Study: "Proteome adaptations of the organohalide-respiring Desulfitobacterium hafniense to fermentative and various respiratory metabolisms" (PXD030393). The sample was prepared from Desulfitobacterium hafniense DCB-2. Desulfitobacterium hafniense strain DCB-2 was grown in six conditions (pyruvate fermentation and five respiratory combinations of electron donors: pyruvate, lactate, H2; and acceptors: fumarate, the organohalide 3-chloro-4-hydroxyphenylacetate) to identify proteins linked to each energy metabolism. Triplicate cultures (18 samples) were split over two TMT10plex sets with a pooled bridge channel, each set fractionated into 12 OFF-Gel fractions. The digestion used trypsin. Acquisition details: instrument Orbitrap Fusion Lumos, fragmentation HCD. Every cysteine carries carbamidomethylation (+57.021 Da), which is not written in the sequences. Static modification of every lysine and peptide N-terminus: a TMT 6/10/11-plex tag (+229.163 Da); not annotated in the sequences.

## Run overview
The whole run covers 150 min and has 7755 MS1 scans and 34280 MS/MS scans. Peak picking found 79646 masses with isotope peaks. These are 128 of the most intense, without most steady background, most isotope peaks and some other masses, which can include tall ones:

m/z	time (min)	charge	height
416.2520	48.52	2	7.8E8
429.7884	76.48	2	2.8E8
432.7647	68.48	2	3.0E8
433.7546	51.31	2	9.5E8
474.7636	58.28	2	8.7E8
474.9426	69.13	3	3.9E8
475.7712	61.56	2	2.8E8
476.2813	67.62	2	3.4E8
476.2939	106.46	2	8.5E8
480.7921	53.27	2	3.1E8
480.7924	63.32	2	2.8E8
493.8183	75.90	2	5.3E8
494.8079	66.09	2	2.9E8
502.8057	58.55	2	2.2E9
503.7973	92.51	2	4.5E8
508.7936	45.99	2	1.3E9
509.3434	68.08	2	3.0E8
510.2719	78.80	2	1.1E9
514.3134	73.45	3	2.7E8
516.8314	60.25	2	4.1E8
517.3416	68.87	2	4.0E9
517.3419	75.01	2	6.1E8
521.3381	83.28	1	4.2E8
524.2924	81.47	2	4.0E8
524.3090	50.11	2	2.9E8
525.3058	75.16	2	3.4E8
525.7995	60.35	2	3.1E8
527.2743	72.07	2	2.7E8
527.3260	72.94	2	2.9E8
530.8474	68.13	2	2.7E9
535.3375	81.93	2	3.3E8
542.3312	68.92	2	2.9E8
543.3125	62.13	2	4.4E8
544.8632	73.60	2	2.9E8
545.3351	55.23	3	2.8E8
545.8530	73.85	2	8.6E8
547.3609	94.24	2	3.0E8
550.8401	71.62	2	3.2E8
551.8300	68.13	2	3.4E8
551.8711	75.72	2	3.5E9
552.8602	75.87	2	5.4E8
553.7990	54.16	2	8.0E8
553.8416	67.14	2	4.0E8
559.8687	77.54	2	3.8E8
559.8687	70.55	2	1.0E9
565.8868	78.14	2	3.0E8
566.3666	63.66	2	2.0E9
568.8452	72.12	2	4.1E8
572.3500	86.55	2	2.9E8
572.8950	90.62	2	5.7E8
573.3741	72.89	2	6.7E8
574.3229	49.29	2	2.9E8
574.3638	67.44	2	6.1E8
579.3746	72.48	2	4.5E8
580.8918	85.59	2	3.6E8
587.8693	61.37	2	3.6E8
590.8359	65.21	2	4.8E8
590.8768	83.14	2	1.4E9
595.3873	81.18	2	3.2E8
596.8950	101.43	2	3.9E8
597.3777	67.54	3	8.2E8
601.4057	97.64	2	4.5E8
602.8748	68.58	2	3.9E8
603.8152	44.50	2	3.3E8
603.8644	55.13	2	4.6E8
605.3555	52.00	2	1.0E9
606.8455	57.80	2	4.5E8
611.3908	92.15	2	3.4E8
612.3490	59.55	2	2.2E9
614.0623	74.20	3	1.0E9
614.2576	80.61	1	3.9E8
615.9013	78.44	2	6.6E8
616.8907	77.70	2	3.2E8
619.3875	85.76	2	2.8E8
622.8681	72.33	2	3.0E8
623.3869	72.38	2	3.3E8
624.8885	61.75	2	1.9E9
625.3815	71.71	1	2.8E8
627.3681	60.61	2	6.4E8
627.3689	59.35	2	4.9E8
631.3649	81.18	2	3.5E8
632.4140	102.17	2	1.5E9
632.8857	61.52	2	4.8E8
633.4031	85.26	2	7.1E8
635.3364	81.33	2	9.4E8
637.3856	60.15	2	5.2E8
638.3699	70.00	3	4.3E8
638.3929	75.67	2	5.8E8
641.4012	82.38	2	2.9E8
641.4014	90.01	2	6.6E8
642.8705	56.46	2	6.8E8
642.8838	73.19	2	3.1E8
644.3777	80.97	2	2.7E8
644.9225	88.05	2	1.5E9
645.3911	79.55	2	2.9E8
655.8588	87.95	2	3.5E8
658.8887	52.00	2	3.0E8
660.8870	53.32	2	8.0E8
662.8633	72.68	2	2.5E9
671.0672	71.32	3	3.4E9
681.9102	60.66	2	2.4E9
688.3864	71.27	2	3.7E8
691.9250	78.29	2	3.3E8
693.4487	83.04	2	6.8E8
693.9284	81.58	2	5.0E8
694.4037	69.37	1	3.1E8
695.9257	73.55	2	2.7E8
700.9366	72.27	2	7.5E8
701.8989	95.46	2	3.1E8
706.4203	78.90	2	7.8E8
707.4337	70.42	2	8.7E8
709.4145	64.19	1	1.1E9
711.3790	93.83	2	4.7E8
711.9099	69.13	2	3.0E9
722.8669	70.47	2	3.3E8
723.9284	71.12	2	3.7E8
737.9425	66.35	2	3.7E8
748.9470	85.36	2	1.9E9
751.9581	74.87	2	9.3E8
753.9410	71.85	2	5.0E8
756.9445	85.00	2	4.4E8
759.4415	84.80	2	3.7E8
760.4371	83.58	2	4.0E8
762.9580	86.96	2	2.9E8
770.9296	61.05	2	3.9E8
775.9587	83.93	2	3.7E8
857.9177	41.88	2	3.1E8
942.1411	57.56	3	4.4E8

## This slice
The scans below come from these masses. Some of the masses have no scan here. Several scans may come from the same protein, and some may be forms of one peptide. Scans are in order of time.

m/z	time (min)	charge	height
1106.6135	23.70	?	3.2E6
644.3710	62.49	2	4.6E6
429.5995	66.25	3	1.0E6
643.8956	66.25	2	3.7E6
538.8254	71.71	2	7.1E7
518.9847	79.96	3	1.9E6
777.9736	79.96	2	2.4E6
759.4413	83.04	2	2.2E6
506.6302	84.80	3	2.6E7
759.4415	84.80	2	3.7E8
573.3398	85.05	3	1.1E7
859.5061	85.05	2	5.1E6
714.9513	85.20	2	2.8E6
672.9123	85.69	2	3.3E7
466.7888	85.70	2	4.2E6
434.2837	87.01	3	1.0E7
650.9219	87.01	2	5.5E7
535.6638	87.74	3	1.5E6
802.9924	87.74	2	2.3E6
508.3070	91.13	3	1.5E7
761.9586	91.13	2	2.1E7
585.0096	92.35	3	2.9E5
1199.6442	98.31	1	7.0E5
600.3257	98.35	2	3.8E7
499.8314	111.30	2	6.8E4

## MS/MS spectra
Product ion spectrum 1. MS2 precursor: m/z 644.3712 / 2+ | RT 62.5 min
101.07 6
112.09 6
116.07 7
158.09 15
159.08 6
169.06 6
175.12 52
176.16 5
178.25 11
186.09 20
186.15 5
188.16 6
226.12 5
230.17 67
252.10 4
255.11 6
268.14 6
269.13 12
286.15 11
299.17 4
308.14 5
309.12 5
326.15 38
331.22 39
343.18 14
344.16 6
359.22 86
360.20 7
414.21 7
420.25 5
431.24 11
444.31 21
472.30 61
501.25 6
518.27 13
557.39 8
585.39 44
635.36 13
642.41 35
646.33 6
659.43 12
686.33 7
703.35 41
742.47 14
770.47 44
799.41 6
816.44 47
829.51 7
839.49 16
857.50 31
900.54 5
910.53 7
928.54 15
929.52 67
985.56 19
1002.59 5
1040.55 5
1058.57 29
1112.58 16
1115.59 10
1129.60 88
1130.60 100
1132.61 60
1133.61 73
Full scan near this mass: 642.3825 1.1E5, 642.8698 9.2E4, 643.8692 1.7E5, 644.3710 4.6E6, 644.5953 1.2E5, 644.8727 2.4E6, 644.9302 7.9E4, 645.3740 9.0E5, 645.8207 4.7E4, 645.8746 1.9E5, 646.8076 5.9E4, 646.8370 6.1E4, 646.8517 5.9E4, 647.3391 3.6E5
Hits:
1. EILGQSAGQR | 0.99
From: UDP-N-acetylglucosamine 2-epimerase (non-hydrolyzing) (Dhaf_4822, B8FZ65)
Annotated peaks: 101.07 [imm Q], 112.09 [imm R-NH3], 158.09 [y(1)-NH3], 159.08 [int. SA], 175.12 [y(1)], 186.09 [int. GQ], 230.17 [intact tag], 286.15 [y(2)-NH3], 299.17 [int. LGQ], 331.22 [a(1)], 343.18 [y(3)-NH3], 344.16 [int. GQSA], 359.22 [b(1)], 360.20 [y(3)], 414.21 [y(4)-NH3], 431.24 [y(4)], 444.31 [a(2)], 472.30 [b(2)], 501.25 [y(5)-NH3], 518.27 [y(5)], 557.39 [a(3)], 585.39 [b(3)], 635.36 [parent-H2O^2+], 642.41 [b(4)], 646.33 [y(6)], 686.33 [y(7)-NH3], 703.35 [y(7)], 742.47 [a(5)], 770.47 [b(5)], 799.41 [y(8)-NH3], 816.44 [y(8)], 829.51 [a(6)], 839.49 [b(6)-H2O], 857.50 [b(6)], 900.54 [a(7)], 910.53 [b(7)-H2O], 928.54 [b(7)], 929.52 [y(9)], 985.56 [b(8)]

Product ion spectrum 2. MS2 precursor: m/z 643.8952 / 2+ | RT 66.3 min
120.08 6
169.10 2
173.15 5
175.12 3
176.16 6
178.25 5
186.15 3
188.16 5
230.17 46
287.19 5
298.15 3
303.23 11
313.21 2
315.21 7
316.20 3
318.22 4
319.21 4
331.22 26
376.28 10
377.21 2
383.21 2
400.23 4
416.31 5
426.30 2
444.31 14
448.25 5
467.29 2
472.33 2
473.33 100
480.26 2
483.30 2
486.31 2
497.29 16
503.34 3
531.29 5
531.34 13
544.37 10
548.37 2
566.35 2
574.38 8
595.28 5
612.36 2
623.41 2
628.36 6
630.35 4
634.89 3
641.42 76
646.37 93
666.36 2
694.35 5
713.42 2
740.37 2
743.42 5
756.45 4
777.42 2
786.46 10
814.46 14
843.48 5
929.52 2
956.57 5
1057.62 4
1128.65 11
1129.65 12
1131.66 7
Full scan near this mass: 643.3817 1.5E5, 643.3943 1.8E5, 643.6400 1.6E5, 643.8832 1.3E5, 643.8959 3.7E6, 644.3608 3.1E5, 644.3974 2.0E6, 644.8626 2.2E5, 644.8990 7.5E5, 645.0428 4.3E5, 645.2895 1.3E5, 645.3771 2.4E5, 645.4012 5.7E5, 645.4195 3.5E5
Hits:
1. TLSN[+0.9840]PAPK | 0.99
From: Dihydropteroate synthase DHPS (Dhaf_2792, B8FX97)
Annotated peaks: 169.10 [int. PA], 230.17 [intact tag], 303.23 [a(1)], 331.22 [b(1)], 376.28 [y(1)], 416.31 [a(2)], 426.30 [b(2)-H2O], 444.31 [b(2)], 473.33 [y(2)], 503.34 [a(3)], 531.34 [b(3)], 544.37 [y(3)], 623.41 [y(4)-H2O], 628.36 [b(4)-H2O], 634.89 [parent-H2O^2+], 641.42 [y(4)], 646.37 [b(4)], 743.42 [b(5)], 756.45 [y(5)], 786.46 [a(6)], 814.46 [b(6)], 843.48 [y(6)], 956.57 [y(7)]

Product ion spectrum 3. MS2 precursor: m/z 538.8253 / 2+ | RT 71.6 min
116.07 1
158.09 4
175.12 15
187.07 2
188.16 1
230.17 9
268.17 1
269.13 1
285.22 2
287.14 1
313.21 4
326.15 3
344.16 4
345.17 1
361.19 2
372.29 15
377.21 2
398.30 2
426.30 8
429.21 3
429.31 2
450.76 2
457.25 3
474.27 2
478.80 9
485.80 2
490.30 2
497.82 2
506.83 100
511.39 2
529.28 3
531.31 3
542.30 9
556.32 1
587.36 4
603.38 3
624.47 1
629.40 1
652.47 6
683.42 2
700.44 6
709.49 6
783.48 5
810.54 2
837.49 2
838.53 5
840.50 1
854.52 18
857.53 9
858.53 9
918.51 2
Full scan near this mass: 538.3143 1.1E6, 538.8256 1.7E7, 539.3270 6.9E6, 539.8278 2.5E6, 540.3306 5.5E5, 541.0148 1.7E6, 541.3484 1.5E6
Hits:
1. M[+15.9949]IIIGER | 0.99
From: Dihydropteroate synthase DHPS (Dhaf_2792, B8FX97)
Annotated peaks: 158.09 [y(1)-NH3], 175.12 [y(1)], 230.17 [intact tag], 287.14 [y(2)-NH3], 344.16 [y(3)-NH3], 361.19 [y(3)], 377.21 [b(1)], 426.30 [b(2)-CH4SO], 457.25 [y(4)-NH3], 474.27 [y(4)], 490.30 [b(2)], 506.83 [parent-CH4SO^2+], 587.36 [y(5)], 603.38 [b(3)], 652.47 [b(4)-CH4SO], 683.42 [y(6)-NH3], 700.44 [y(6)], 709.49 [b(5)-CH4SO], 838.53 [b(6)-CH4SO]

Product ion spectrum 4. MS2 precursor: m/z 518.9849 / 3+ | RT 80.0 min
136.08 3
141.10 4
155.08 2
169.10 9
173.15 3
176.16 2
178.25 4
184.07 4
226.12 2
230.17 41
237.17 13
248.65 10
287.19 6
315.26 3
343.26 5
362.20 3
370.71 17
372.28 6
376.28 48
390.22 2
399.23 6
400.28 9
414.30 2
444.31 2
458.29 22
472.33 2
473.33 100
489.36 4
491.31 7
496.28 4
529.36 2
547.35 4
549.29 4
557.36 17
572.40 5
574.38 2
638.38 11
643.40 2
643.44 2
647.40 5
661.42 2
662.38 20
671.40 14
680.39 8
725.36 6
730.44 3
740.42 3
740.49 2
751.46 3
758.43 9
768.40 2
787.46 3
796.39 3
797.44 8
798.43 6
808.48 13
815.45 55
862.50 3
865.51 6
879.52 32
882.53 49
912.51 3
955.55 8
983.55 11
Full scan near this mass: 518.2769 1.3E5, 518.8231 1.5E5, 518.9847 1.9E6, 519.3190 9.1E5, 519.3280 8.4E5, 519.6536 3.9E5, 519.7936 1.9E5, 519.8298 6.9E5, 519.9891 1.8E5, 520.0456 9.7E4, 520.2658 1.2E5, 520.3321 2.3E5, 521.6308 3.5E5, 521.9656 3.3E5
Hits:
1. LDVNSGPAVPK | 0.99
From: Dihydropteroate synthase DHPS (Dhaf_2792, B8FX97)
Annotated peaks: 141.10 [int. PA-CO], 155.08 [int. GP], 169.10 [int. PA], 226.12 [int. GPA], 230.17 [intact tag], 237.17 [y(2)^2+], 315.26 [a(1)], 343.26 [b(1)], 376.28 [y(1)], 458.29 [b(2)], 473.33 [y(2)], 529.36 [a(3)], 557.36 [b(3)], 572.40 [y(3)], 643.40 [a(4)], 643.44 [y(4)], 671.40 [b(4)], 730.44 [a(5)], 740.42 [b(5)-H2O], 740.49 [y(5)], 758.43 [b(5)], 787.46 [a(6)], 797.44 [b(6)-H2O], 798.43 [b(6)-NH3], 815.45 [b(6)], 912.51 [b(7)], 955.55 [a(8)], 983.55 [b(8)]

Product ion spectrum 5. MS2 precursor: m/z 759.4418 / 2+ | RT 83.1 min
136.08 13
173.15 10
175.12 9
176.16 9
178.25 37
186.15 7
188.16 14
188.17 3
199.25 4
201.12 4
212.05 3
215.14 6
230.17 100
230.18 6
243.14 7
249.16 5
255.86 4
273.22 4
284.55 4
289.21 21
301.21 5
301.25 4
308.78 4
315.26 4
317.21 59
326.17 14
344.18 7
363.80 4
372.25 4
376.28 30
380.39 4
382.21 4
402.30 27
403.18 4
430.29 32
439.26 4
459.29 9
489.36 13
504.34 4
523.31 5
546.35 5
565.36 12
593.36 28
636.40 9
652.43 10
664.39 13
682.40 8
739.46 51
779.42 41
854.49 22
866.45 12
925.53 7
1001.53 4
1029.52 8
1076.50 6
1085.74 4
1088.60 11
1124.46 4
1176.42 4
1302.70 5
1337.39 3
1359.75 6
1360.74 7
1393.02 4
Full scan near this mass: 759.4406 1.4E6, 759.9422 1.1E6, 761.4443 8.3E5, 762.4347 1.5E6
Hits:
1. SIYADSYLK | 0.99
From: Dihydropteroate synthase DHPS (Dhaf_2792, B8FX97)
Annotated peaks: 136.08 [imm Y], 230.17 [intact tag], 289.21 [a(1)], 317.21 [b(1)], 376.28 [y(1)], 402.30 [a(2)], 430.29 [b(2)], 489.36 [y(2)], 565.36 [a(3)], 593.36 [b(3)], 636.40 [a(4)], 652.43 [y(3)], 664.39 [b(4)], 739.46 [y(4)], 779.42 [b(5)], 854.49 [y(5)], 866.45 [b(6)], 925.53 [y(6)], 1001.53 [a(7)], 1029.52 [b(7)], 1088.60 [y(7)]

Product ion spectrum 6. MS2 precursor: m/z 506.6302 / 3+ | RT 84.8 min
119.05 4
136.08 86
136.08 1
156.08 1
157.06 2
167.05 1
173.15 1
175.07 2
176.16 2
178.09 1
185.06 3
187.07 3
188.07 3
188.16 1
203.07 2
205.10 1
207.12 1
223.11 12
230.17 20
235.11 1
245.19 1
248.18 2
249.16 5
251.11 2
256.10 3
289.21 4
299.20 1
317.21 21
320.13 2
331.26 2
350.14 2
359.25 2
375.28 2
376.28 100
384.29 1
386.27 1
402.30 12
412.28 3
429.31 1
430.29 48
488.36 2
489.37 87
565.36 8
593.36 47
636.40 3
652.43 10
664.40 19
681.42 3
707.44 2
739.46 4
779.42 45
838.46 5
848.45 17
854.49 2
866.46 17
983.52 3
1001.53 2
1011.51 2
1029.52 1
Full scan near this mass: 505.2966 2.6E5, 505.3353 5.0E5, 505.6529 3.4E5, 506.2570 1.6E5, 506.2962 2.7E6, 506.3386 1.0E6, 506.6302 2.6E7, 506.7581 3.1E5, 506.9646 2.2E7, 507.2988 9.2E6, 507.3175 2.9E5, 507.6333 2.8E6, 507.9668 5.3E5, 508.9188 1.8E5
Same neutral mass as scan 5, in a different charge state, but 2 min later. The peaks in common include scan 5's b(5), b(6), b(7), y(1), y(2), y(3), y(4) and y(5).
Hits:
1. SIYADSYLK | 0.99
From: Dihydropteroate synthase DHPS (Dhaf_2792, B8FX97)
Annotated peaks: 136.08 [imm Y], 175.07 [int. DS-CO], 185.06 [int. DS-H2O], 187.07 [int. AD], 203.07 [int. DS], 207.12 [int. YA-CO], 223.11 [int. SY-CO], 230.17 [intact tag], 235.11 [int. YA], 245.19 [y(2)^2+], 251.11 [int. SY], 289.21 [a(1)], 317.21 [b(1)], 350.14 [int. YAD], 359.25 [y(1)-NH3], 376.28 [y(1)], 402.30 [a(2)], 412.28 [b(2)-H2O], 430.29 [b(2)], 489.37 [y(2)], 565.36 [a(3)], 593.36 [b(3)], 636.40 [a(4)], 652.43 [y(3)], 664.40 [b(4)], 739.46 [y(4)], 779.42 [b(5)], 838.46 [a(6)], 848.45 [b(6)-H2O], 854.49 [y(5)], 866.46 [b(6)], 1001.53 [a(7)], 1011.51 [b(7)-H2O], 1029.52 [b(7)]

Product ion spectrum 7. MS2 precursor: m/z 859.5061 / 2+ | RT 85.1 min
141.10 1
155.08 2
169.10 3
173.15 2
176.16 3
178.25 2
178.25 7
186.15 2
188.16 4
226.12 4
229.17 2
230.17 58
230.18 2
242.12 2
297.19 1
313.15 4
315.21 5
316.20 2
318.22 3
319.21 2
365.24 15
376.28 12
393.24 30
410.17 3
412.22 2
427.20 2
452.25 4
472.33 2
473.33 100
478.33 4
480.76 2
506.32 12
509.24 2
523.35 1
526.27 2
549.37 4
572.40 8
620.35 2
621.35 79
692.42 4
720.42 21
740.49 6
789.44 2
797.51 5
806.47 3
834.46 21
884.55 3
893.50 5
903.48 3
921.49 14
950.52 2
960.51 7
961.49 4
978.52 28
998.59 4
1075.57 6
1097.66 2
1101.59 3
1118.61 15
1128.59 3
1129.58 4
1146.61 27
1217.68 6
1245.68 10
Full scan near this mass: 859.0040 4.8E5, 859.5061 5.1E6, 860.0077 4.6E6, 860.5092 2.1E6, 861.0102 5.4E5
Against scan 4, the neutral mass is about 163.06 Da heavier. Shared peaks include that scan's y(1), y(2), y(3) and y(5). Moved by the same mass: that scan's b(1) to 506.32 (b(2) here), b(2) to 621.35 (b(3) here), b(3) to 720.42 (b(4) here), b(4) to 834.46 (b(5) here), b(5) to 921.49 (b(6) here).
Hits:
1. YLDVNSGPAVPK | 0.99
From: Dihydropteroate synthase DHPS (Dhaf_2792, B8FX97)
Annotated peaks: 141.10 [int. PA-CO], 155.08 [int. GP], 169.10 [int. PA], 226.12 [int. GPA], 230.17 [intact tag], 242.12 [int. SGP], 313.15 [int. SGPA], 365.24 [a(1)], 376.28 [y(1)], 393.24 [b(1)], 473.33 [y(2)], 478.33 [a(2)], 506.32 [b(2)], 572.40 [y(3)], 621.35 [b(3)], 692.42 [a(4)], 720.42 [b(4)], 740.49 [y(5)], 797.51 [y(6)], 806.47 [a(5)], 834.46 [b(5)], 884.55 [y(7)], 893.50 [a(6)], 903.48 [b(6)-H2O], 921.49 [b(6)], 950.52 [a(7)], 960.51 [b(7)-H2O], 961.49 [b(7)-NH3], 978.52 [b(7)], 998.59 [y(8)], 1075.57 [b(8)], 1097.66 [y(9)], 1118.61 [a(9)], 1128.59 [b(9)-H2O], 1129.58 [b(9)-NH3], 1146.61 [b(9)], 1217.68 [a(10)], 1245.68 [b(10)]

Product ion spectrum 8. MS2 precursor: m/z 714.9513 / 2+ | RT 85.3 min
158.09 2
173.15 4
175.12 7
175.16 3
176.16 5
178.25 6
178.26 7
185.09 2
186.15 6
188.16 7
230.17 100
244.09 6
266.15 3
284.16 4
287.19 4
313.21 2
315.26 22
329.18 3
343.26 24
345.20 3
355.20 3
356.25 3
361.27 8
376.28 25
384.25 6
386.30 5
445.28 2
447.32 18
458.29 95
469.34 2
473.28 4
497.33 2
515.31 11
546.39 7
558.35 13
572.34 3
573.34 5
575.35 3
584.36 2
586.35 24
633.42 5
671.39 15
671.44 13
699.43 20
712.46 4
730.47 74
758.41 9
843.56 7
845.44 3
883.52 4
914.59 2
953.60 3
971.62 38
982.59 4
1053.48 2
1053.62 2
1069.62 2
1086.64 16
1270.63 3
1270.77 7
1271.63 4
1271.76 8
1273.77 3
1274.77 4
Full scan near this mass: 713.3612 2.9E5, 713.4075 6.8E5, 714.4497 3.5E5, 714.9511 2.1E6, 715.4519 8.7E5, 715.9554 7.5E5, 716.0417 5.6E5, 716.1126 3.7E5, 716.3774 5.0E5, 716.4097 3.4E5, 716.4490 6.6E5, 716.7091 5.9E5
Hits:
1. IN[+0.9840]GAIPSVAK | 0.99
From: Dihydropteroate synthase DHPS (Dhaf_1108, B8FZU4)
Annotated peaks: 185.09 [int. PS], 230.17 [intact tag], 244.09 [int. N[+0.9840]GA], 266.15 [int. PSV-H2O], 284.16 [int. PSV], 315.26 [a(1)], 343.26 [b(1)], 355.20 [int. PSVA], 376.28 [y(1)], 447.32 [y(2)], 458.29 [b(2)], 515.31 [b(3)], 546.39 [y(3)], 558.35 [a(4)], 586.35 [b(4)], 633.42 [y(4)], 671.44 [a(5)], 699.43 [b(5)], 712.46 [y(5)-H2O], 730.47 [y(5)], 843.56 [y(6)], 883.52 [b(7)], 914.59 [y(7)], 953.60 [y(8)-H2O], 971.62 [y(8)], 982.59 [b(8)], 1053.62 [b(9)], 1069.62 [y(9)-NH3], 1086.64 [y(9)]

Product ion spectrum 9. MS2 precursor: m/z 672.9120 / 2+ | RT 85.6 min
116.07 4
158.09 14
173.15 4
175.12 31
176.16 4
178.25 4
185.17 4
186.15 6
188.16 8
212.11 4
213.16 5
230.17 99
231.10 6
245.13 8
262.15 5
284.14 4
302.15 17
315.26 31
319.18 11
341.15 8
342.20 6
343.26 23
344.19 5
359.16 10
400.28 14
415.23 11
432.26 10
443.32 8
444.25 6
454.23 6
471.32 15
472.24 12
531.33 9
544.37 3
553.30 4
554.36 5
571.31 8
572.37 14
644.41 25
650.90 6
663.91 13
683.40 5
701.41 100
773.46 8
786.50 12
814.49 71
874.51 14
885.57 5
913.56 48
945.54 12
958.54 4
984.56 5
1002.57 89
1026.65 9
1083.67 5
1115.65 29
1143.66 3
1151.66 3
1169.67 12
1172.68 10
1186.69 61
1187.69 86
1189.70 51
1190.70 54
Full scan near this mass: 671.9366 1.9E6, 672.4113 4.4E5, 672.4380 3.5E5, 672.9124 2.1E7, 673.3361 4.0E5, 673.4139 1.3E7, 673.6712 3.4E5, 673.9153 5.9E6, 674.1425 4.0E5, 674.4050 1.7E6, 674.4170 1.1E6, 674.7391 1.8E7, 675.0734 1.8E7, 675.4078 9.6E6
Hits:
1. IGATEIVIGSR | 0.99
From: UspA domain protein (Dhaf_4616, B8FXL6)
Annotated peaks: 158.09 [y(1)-NH3], 175.12 [y(1)], 185.17 [int. IV-CO], 213.16 [int. IV], 230.17 [intact tag], 231.10 [int. TE], 245.13 [y(2)-NH3], 262.15 [y(2)], 302.15 [y(3)-NH3], 315.26 [a(1)], 319.18 [y(3)], 342.20 [int. EIV], 343.26 [b(1)], 344.19 [int. TEI], 359.16 [int. GATE], 400.28 [b(2)], 415.23 [y(4)-NH3], 432.26 [y(4)], 443.32 [a(3)], 471.32 [b(3)], 531.33 [y(5)], 544.37 [a(4)], 554.36 [b(4)-H2O], 572.37 [b(4)], 644.41 [y(6)], 663.91 [parent-H2O^2+], 683.40 [b(5)-H2O], 701.41 [b(5)], 773.46 [y(7)], 786.50 [a(6)], 814.49 [b(6)], 874.51 [y(8)], 885.57 [a(7)], 913.56 [b(7)], 945.54 [y(9)], 984.56 [y(10)-H2O], 1002.57 [y(10)], 1026.65 [b(8)], 1083.67 [b(9)]

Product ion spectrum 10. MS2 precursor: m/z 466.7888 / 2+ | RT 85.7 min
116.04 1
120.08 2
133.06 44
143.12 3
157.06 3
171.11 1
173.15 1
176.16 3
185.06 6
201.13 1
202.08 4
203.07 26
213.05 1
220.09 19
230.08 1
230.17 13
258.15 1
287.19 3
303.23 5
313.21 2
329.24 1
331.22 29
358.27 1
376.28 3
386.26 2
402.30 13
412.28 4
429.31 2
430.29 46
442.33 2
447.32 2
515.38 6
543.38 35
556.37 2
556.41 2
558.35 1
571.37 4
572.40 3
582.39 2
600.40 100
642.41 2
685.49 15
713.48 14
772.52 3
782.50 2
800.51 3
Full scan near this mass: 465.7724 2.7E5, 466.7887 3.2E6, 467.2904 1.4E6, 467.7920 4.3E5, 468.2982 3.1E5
Hits:
1. TVLGLSN | 0.99
From: Dihydropteroate synthase DHPS (Dhaf_2792, B8FX97)
Annotated peaks: 116.04 [y(1)-NH3], 133.06 [y(1)], 143.12 [int. LG-CO], 171.11 [int. LG], 201.13 [int. LS], 202.08 [y(2)-H2O], 203.07 [y(2)-NH3], 220.09 [y(2)], 230.17 [intact tag], 258.15 [int. GLS], 303.23 [a(1)], 331.22 [b(1)], 402.30 [a(2)], 412.28 [b(2)-H2O], 430.29 [b(2)], 515.38 [a(3)], 543.38 [b(3)], 572.40 [a(4)], 582.39 [b(4)-H2O], 600.40 [b(4)], 685.49 [a(5)], 713.48 [b(5)], 772.52 [a(6)], 782.50 [b(6)-H2O], 800.51 [b(6)]

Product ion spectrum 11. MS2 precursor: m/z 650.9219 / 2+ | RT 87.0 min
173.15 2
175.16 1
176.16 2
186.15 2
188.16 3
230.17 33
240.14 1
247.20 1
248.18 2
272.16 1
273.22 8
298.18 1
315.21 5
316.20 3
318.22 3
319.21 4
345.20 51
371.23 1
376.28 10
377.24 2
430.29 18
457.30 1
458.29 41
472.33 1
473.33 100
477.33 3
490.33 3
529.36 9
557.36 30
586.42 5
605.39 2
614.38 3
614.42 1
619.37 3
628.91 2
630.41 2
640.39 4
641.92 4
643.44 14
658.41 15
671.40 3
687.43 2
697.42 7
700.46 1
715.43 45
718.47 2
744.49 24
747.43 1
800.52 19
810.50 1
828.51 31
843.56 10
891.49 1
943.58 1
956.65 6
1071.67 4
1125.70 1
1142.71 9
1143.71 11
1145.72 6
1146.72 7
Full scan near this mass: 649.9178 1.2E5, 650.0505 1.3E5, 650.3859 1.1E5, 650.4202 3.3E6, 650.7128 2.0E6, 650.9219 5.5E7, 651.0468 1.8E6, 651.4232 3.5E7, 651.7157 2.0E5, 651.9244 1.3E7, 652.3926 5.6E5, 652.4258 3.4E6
Hits:
1. DLVTGLPK | 0.99
From: Cell shape-determining protein MreB (mreB, B8FZ06)
Annotated peaks: 230.17 [intact tag], 272.16 [int. TGL], 345.20 [b(1)], 371.23 [int. LVTG], 376.28 [y(1)], 430.29 [a(2)], 458.29 [b(2)], 473.33 [y(2)], 529.36 [a(3)], 557.36 [b(3)], 586.42 [y(3)], 630.41 [a(4)], 640.39 [b(4)-H2O], 641.92 [parent-H2O^2+], 643.44 [y(4)], 658.41 [b(4)], 687.43 [a(5)], 697.42 [b(5)-H2O], 715.43 [b(5)], 744.49 [y(5)], 800.52 [a(6)], 810.50 [b(6)-H2O], 828.51 [b(6)], 843.56 [y(6)], 956.65 [y(7)]

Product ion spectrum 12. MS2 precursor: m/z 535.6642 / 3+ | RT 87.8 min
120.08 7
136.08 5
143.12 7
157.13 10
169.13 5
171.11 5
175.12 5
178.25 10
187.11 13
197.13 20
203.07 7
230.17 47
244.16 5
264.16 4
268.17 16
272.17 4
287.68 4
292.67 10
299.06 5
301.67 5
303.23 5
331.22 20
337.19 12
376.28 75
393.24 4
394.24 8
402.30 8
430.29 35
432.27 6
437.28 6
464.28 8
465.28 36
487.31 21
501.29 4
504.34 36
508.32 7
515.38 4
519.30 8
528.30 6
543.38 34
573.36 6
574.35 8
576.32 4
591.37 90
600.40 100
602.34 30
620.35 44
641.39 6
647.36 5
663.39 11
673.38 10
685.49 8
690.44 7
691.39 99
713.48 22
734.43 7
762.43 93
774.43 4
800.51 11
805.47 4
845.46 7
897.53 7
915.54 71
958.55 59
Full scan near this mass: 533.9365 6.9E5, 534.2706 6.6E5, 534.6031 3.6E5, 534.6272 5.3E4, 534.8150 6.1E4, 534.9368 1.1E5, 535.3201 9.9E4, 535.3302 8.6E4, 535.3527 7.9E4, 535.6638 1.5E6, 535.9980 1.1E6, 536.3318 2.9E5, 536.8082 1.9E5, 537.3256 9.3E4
Against scan 10, this peptide measures about 672.41 Da heavier. Shared peaks include scan 10's b(1), b(2), b(3), b(4), b(5) and b(6). Shifted by that mass: that scan's y(1) to 805.47 (y(5) here).
Hits:
1. TVLGLSN[+0.9840]VSQK | 0.99
From: Dihydropteroate synthase DHPS (Dhaf_2792, B8FX97)
Annotated peaks: 143.12 [int. LG-CO], 171.11 [int. LG], 187.11 [int. VS], 203.07 [int. SN[+0.9840]], 230.17 [intact tag], 244.16 [y(2)-NH3^2+], 287.68 [y(3)-NH3^2+], 303.23 [a(1)], 331.22 [b(1)], 376.28 [y(1)], 402.30 [a(2)], 430.29 [b(2)], 487.31 [y(2)-NH3], 504.34 [y(2)], 515.38 [a(3)], 543.38 [b(3)], 573.36 [y(3)-H2O], 574.35 [y(3)-NH3], 591.37 [y(3)], 600.40 [b(4)], 685.49 [a(5)], 690.44 [y(4)], 713.48 [b(5)], 800.51 [b(6)], 805.47 [y(5)], 897.53 [b(7)-H2O], 915.54 [b(7)]

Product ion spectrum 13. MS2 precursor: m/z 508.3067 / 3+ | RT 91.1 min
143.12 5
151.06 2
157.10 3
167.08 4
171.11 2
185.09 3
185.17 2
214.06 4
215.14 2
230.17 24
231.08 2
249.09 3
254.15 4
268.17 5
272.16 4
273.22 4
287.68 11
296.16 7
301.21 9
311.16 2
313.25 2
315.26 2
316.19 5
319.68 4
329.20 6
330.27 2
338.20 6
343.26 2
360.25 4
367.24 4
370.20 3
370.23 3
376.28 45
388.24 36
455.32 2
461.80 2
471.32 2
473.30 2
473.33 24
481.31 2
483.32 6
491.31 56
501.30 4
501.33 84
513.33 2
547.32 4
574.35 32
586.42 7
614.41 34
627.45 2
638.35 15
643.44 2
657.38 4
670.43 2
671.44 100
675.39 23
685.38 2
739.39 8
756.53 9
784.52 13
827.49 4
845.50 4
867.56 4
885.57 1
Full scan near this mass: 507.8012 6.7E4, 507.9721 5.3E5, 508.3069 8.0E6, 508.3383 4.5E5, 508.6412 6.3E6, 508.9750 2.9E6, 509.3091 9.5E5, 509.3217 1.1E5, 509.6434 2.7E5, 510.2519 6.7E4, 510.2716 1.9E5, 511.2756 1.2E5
Hits:
1. ASLIGLTM[+15.9949]DK | 0.99
From: Dihydropteroate synthase DHPS (Dhaf_2792, B8FX97)
Annotated peaks: 143.12 [int. IG-CO], 171.11 [int. IG], 215.14 [int. LT], 230.17 [intact tag], 231.08 [int. TM[+15.9949]-H2O], 249.09 [int. TM[+15.9949]], 254.15 [int. GLT-H2O], 272.16 [int. GLT], 273.22 [a(1)], 287.68 [y(3)-CH4SO^2+], 301.21 [b(1)], 311.16 [y(3)-NH3^2+], 319.68 [y(3)^2+], 338.20 [y(4)-CH4SO^2+], 360.25 [a(2)], 370.20 [y(4)^2+], 370.23 [b(2)-H2O], 376.28 [y(1)], 388.24 [b(2)], 473.30 [y(2)-H2O], 473.33 [a(3)], 483.32 [b(3)-H2O], 491.31 [y(2)], 501.33 [b(3)], 574.35 [y(3)-CH4SO], 586.42 [a(4)], 614.41 [b(4)], 638.35 [y(3)], 643.44 [a(5)], 671.44 [b(5)], 675.39 [y(4)-CH4SO], 739.39 [y(4)], 756.53 [a(6)], 784.52 [b(6)], 845.50 [y(6)-CH4SO], 867.56 [b(7)-H2O], 885.57 [b(7)]

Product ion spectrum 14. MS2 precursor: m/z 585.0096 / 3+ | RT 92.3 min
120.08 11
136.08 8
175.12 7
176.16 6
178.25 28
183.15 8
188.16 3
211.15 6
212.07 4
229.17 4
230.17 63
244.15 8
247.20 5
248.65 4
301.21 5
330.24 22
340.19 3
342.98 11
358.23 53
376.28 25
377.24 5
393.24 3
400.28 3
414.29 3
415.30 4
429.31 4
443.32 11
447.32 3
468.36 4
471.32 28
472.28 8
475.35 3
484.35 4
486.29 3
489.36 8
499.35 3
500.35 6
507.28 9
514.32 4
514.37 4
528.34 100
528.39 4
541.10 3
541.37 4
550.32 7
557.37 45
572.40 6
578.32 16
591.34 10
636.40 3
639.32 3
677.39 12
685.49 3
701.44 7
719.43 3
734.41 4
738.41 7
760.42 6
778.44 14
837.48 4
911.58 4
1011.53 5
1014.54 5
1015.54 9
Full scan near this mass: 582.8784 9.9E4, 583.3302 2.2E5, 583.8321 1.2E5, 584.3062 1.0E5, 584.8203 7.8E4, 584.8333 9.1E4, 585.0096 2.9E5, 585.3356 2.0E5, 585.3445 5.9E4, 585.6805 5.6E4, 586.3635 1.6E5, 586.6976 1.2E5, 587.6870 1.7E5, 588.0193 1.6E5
Hits:
1. YNAVTPLEM[+15.9949]IK | 0.99
From: XkdN-like protein (Dhaf_4806, B8FZ49)
Annotated peaks: 136.08 [imm Y], 230.17 [intact tag], 376.28 [y(1)], 393.24 [b(1)], 489.36 [y(2)], 507.28 [b(2)], 550.32 [a(3)], 572.40 [y(3)-CH4SO], 578.32 [b(3)], 636.40 [y(3)], 677.39 [b(4)], 701.44 [y(4)-CH4SO], 760.42 [b(5)-H2O], 778.44 [b(5)], 911.58 [y(6)-CH4SO]

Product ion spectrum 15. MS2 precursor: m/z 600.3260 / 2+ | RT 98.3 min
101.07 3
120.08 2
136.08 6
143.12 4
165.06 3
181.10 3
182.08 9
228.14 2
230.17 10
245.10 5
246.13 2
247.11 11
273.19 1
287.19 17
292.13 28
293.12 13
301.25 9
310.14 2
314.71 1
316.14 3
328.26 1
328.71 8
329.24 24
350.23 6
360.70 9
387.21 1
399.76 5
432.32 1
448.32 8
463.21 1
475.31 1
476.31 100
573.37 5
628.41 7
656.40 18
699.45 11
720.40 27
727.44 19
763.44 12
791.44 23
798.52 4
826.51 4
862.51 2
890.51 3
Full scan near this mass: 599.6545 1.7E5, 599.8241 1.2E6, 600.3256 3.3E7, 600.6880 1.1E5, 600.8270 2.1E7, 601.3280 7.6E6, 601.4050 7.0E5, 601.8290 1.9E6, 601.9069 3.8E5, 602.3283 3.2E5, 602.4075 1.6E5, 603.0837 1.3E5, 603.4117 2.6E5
Hits:
1. VFPM[+15.9949]AVQY | 0.99
From: Dihydropteroate synthase DHPS (Dhaf_2792, B8FX97)
Annotated peaks: 101.07 [imm Q], 120.08 [imm F], 136.08 [imm Y], 182.08 [y(1)], 228.14 [int. VQ], 230.17 [intact tag], 245.10 [int. PM[+15.9949]], 292.13 [y(2)-H2O], 293.12 [y(2)-NH3], 301.25 [a(1)], 310.14 [y(2)], 316.14 [int. PM[+15.9949]A], 329.24 [b(1)], 448.32 [a(2)], 463.21 [int. FPM[+15.9949]A], 476.31 [b(2)], 573.37 [b(3)], 656.40 [b(4)-CH4SO], 720.40 [b(4)], 727.44 [b(5)-CH4SO], 763.44 [a(5)], 791.44 [b(5)], 826.51 [b(6)-CH4SO], 862.51 [a(6)], 890.51 [b(6)]

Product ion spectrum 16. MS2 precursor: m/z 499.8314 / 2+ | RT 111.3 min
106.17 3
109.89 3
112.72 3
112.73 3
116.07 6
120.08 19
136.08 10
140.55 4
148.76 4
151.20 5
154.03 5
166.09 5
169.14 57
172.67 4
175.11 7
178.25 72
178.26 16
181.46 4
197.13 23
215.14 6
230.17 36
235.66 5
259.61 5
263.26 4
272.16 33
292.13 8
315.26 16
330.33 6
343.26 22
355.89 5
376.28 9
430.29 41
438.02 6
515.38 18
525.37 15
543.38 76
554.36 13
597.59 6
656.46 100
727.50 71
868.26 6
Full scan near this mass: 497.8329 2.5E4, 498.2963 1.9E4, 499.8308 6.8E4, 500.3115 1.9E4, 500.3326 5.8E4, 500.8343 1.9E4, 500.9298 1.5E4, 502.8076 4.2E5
Hits:
1. ISILAPVG | 0.99
From: GreA/GreB family elongation factor (Dhaf_4883, B8G0E1)
Annotated peaks: 169.14 [int. PV-CO], 175.11 [y(2)], 197.13 [int. PV], 230.17 [intact tag], 272.16 [y(3)], 315.26 [a(1)], 343.26 [b(1)], 430.29 [b(2)], 515.38 [a(3)], 525.37 [b(3)-H2O], 543.38 [b(3)], 656.46 [b(4)], 727.50 [b(5)]

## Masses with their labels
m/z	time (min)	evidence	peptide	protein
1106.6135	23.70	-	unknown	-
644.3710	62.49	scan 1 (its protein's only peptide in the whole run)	EILGQSAGQR	UDP-N-acetylglucosamine 2-epimerase (non-hydrolyzing) (B8FZ65) (rests on one peptide)
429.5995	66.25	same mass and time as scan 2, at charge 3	TLSN[+0.9840]PAPK	Dihydropteroate synthase DHPS (B8FX97)
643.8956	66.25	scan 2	TLSN[+0.9840]PAPK	Dihydropteroate synthase DHPS (B8FX97)
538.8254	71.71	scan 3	M[+15.9949]IIIGER	Dihydropteroate synthase DHPS (B8FX97)
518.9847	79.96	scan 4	LDVNSGPAVPK	Dihydropteroate synthase DHPS (B8FX97)
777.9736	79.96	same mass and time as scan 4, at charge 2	LDVNSGPAVPK	Dihydropteroate synthase DHPS (B8FX97)
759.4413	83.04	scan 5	SIYADSYLK	Dihydropteroate synthase DHPS (B8FX97)
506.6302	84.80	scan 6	SIYADSYLK	Dihydropteroate synthase DHPS (B8FX97)
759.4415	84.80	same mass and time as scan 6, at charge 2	SIYADSYLK	Dihydropteroate synthase DHPS (B8FX97)
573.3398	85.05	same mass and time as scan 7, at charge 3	YLDVNSGPAVPK	Dihydropteroate synthase DHPS (B8FX97)
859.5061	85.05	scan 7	YLDVNSGPAVPK	Dihydropteroate synthase DHPS (B8FX97)
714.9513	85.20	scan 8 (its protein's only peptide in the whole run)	IN[+0.9840]GAIPSVAK	Dihydropteroate synthase DHPS (B8FZU4) (rests on one peptide)
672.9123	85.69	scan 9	IGATEIVIGSR	UspA domain protein (B8FXL6)
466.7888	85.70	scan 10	TVLGLSN	Dihydropteroate synthase DHPS (B8FX97)
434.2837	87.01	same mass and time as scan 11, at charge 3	DLVTGLPK	mreB
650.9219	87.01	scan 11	DLVTGLPK	mreB
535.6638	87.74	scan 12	TVLGLSN[+0.9840]VSQK	Dihydropteroate synthase DHPS (B8FX97)
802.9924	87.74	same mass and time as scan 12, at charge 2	TVLGLSN[+0.9840]VSQK	Dihydropteroate synthase DHPS (B8FX97)
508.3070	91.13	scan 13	ASLIGLTM[+15.9949]DK	Dihydropteroate synthase DHPS (B8FX97)
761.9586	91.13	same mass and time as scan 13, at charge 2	ASLIGLTM[+15.9949]DK	Dihydropteroate synthase DHPS (B8FX97)
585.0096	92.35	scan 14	YNAVTPLEM[+15.9949]IK	XkdN-like protein (B8FZ49)
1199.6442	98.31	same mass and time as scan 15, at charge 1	VFPM[+15.9949]AVQY	Dihydropteroate synthase DHPS (B8FX97)
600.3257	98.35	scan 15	VFPM[+15.9949]AVQY	Dihydropteroate synthase DHPS (B8FX97)
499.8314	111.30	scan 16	ISILAPVG	GreA/GreB family elongation factor (B8G0E1)

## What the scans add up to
- Scans 2, 3, 4, 5, 6, 7, 10, 12, 13 and 15: 9 peptides of Dihydropteroate synthase DHPS (Dhaf_2792, B8FX97). These scans cover residues 1-7, 41-52, 110-117, 119-128, 187-205 and 251-259 of its 264 residues.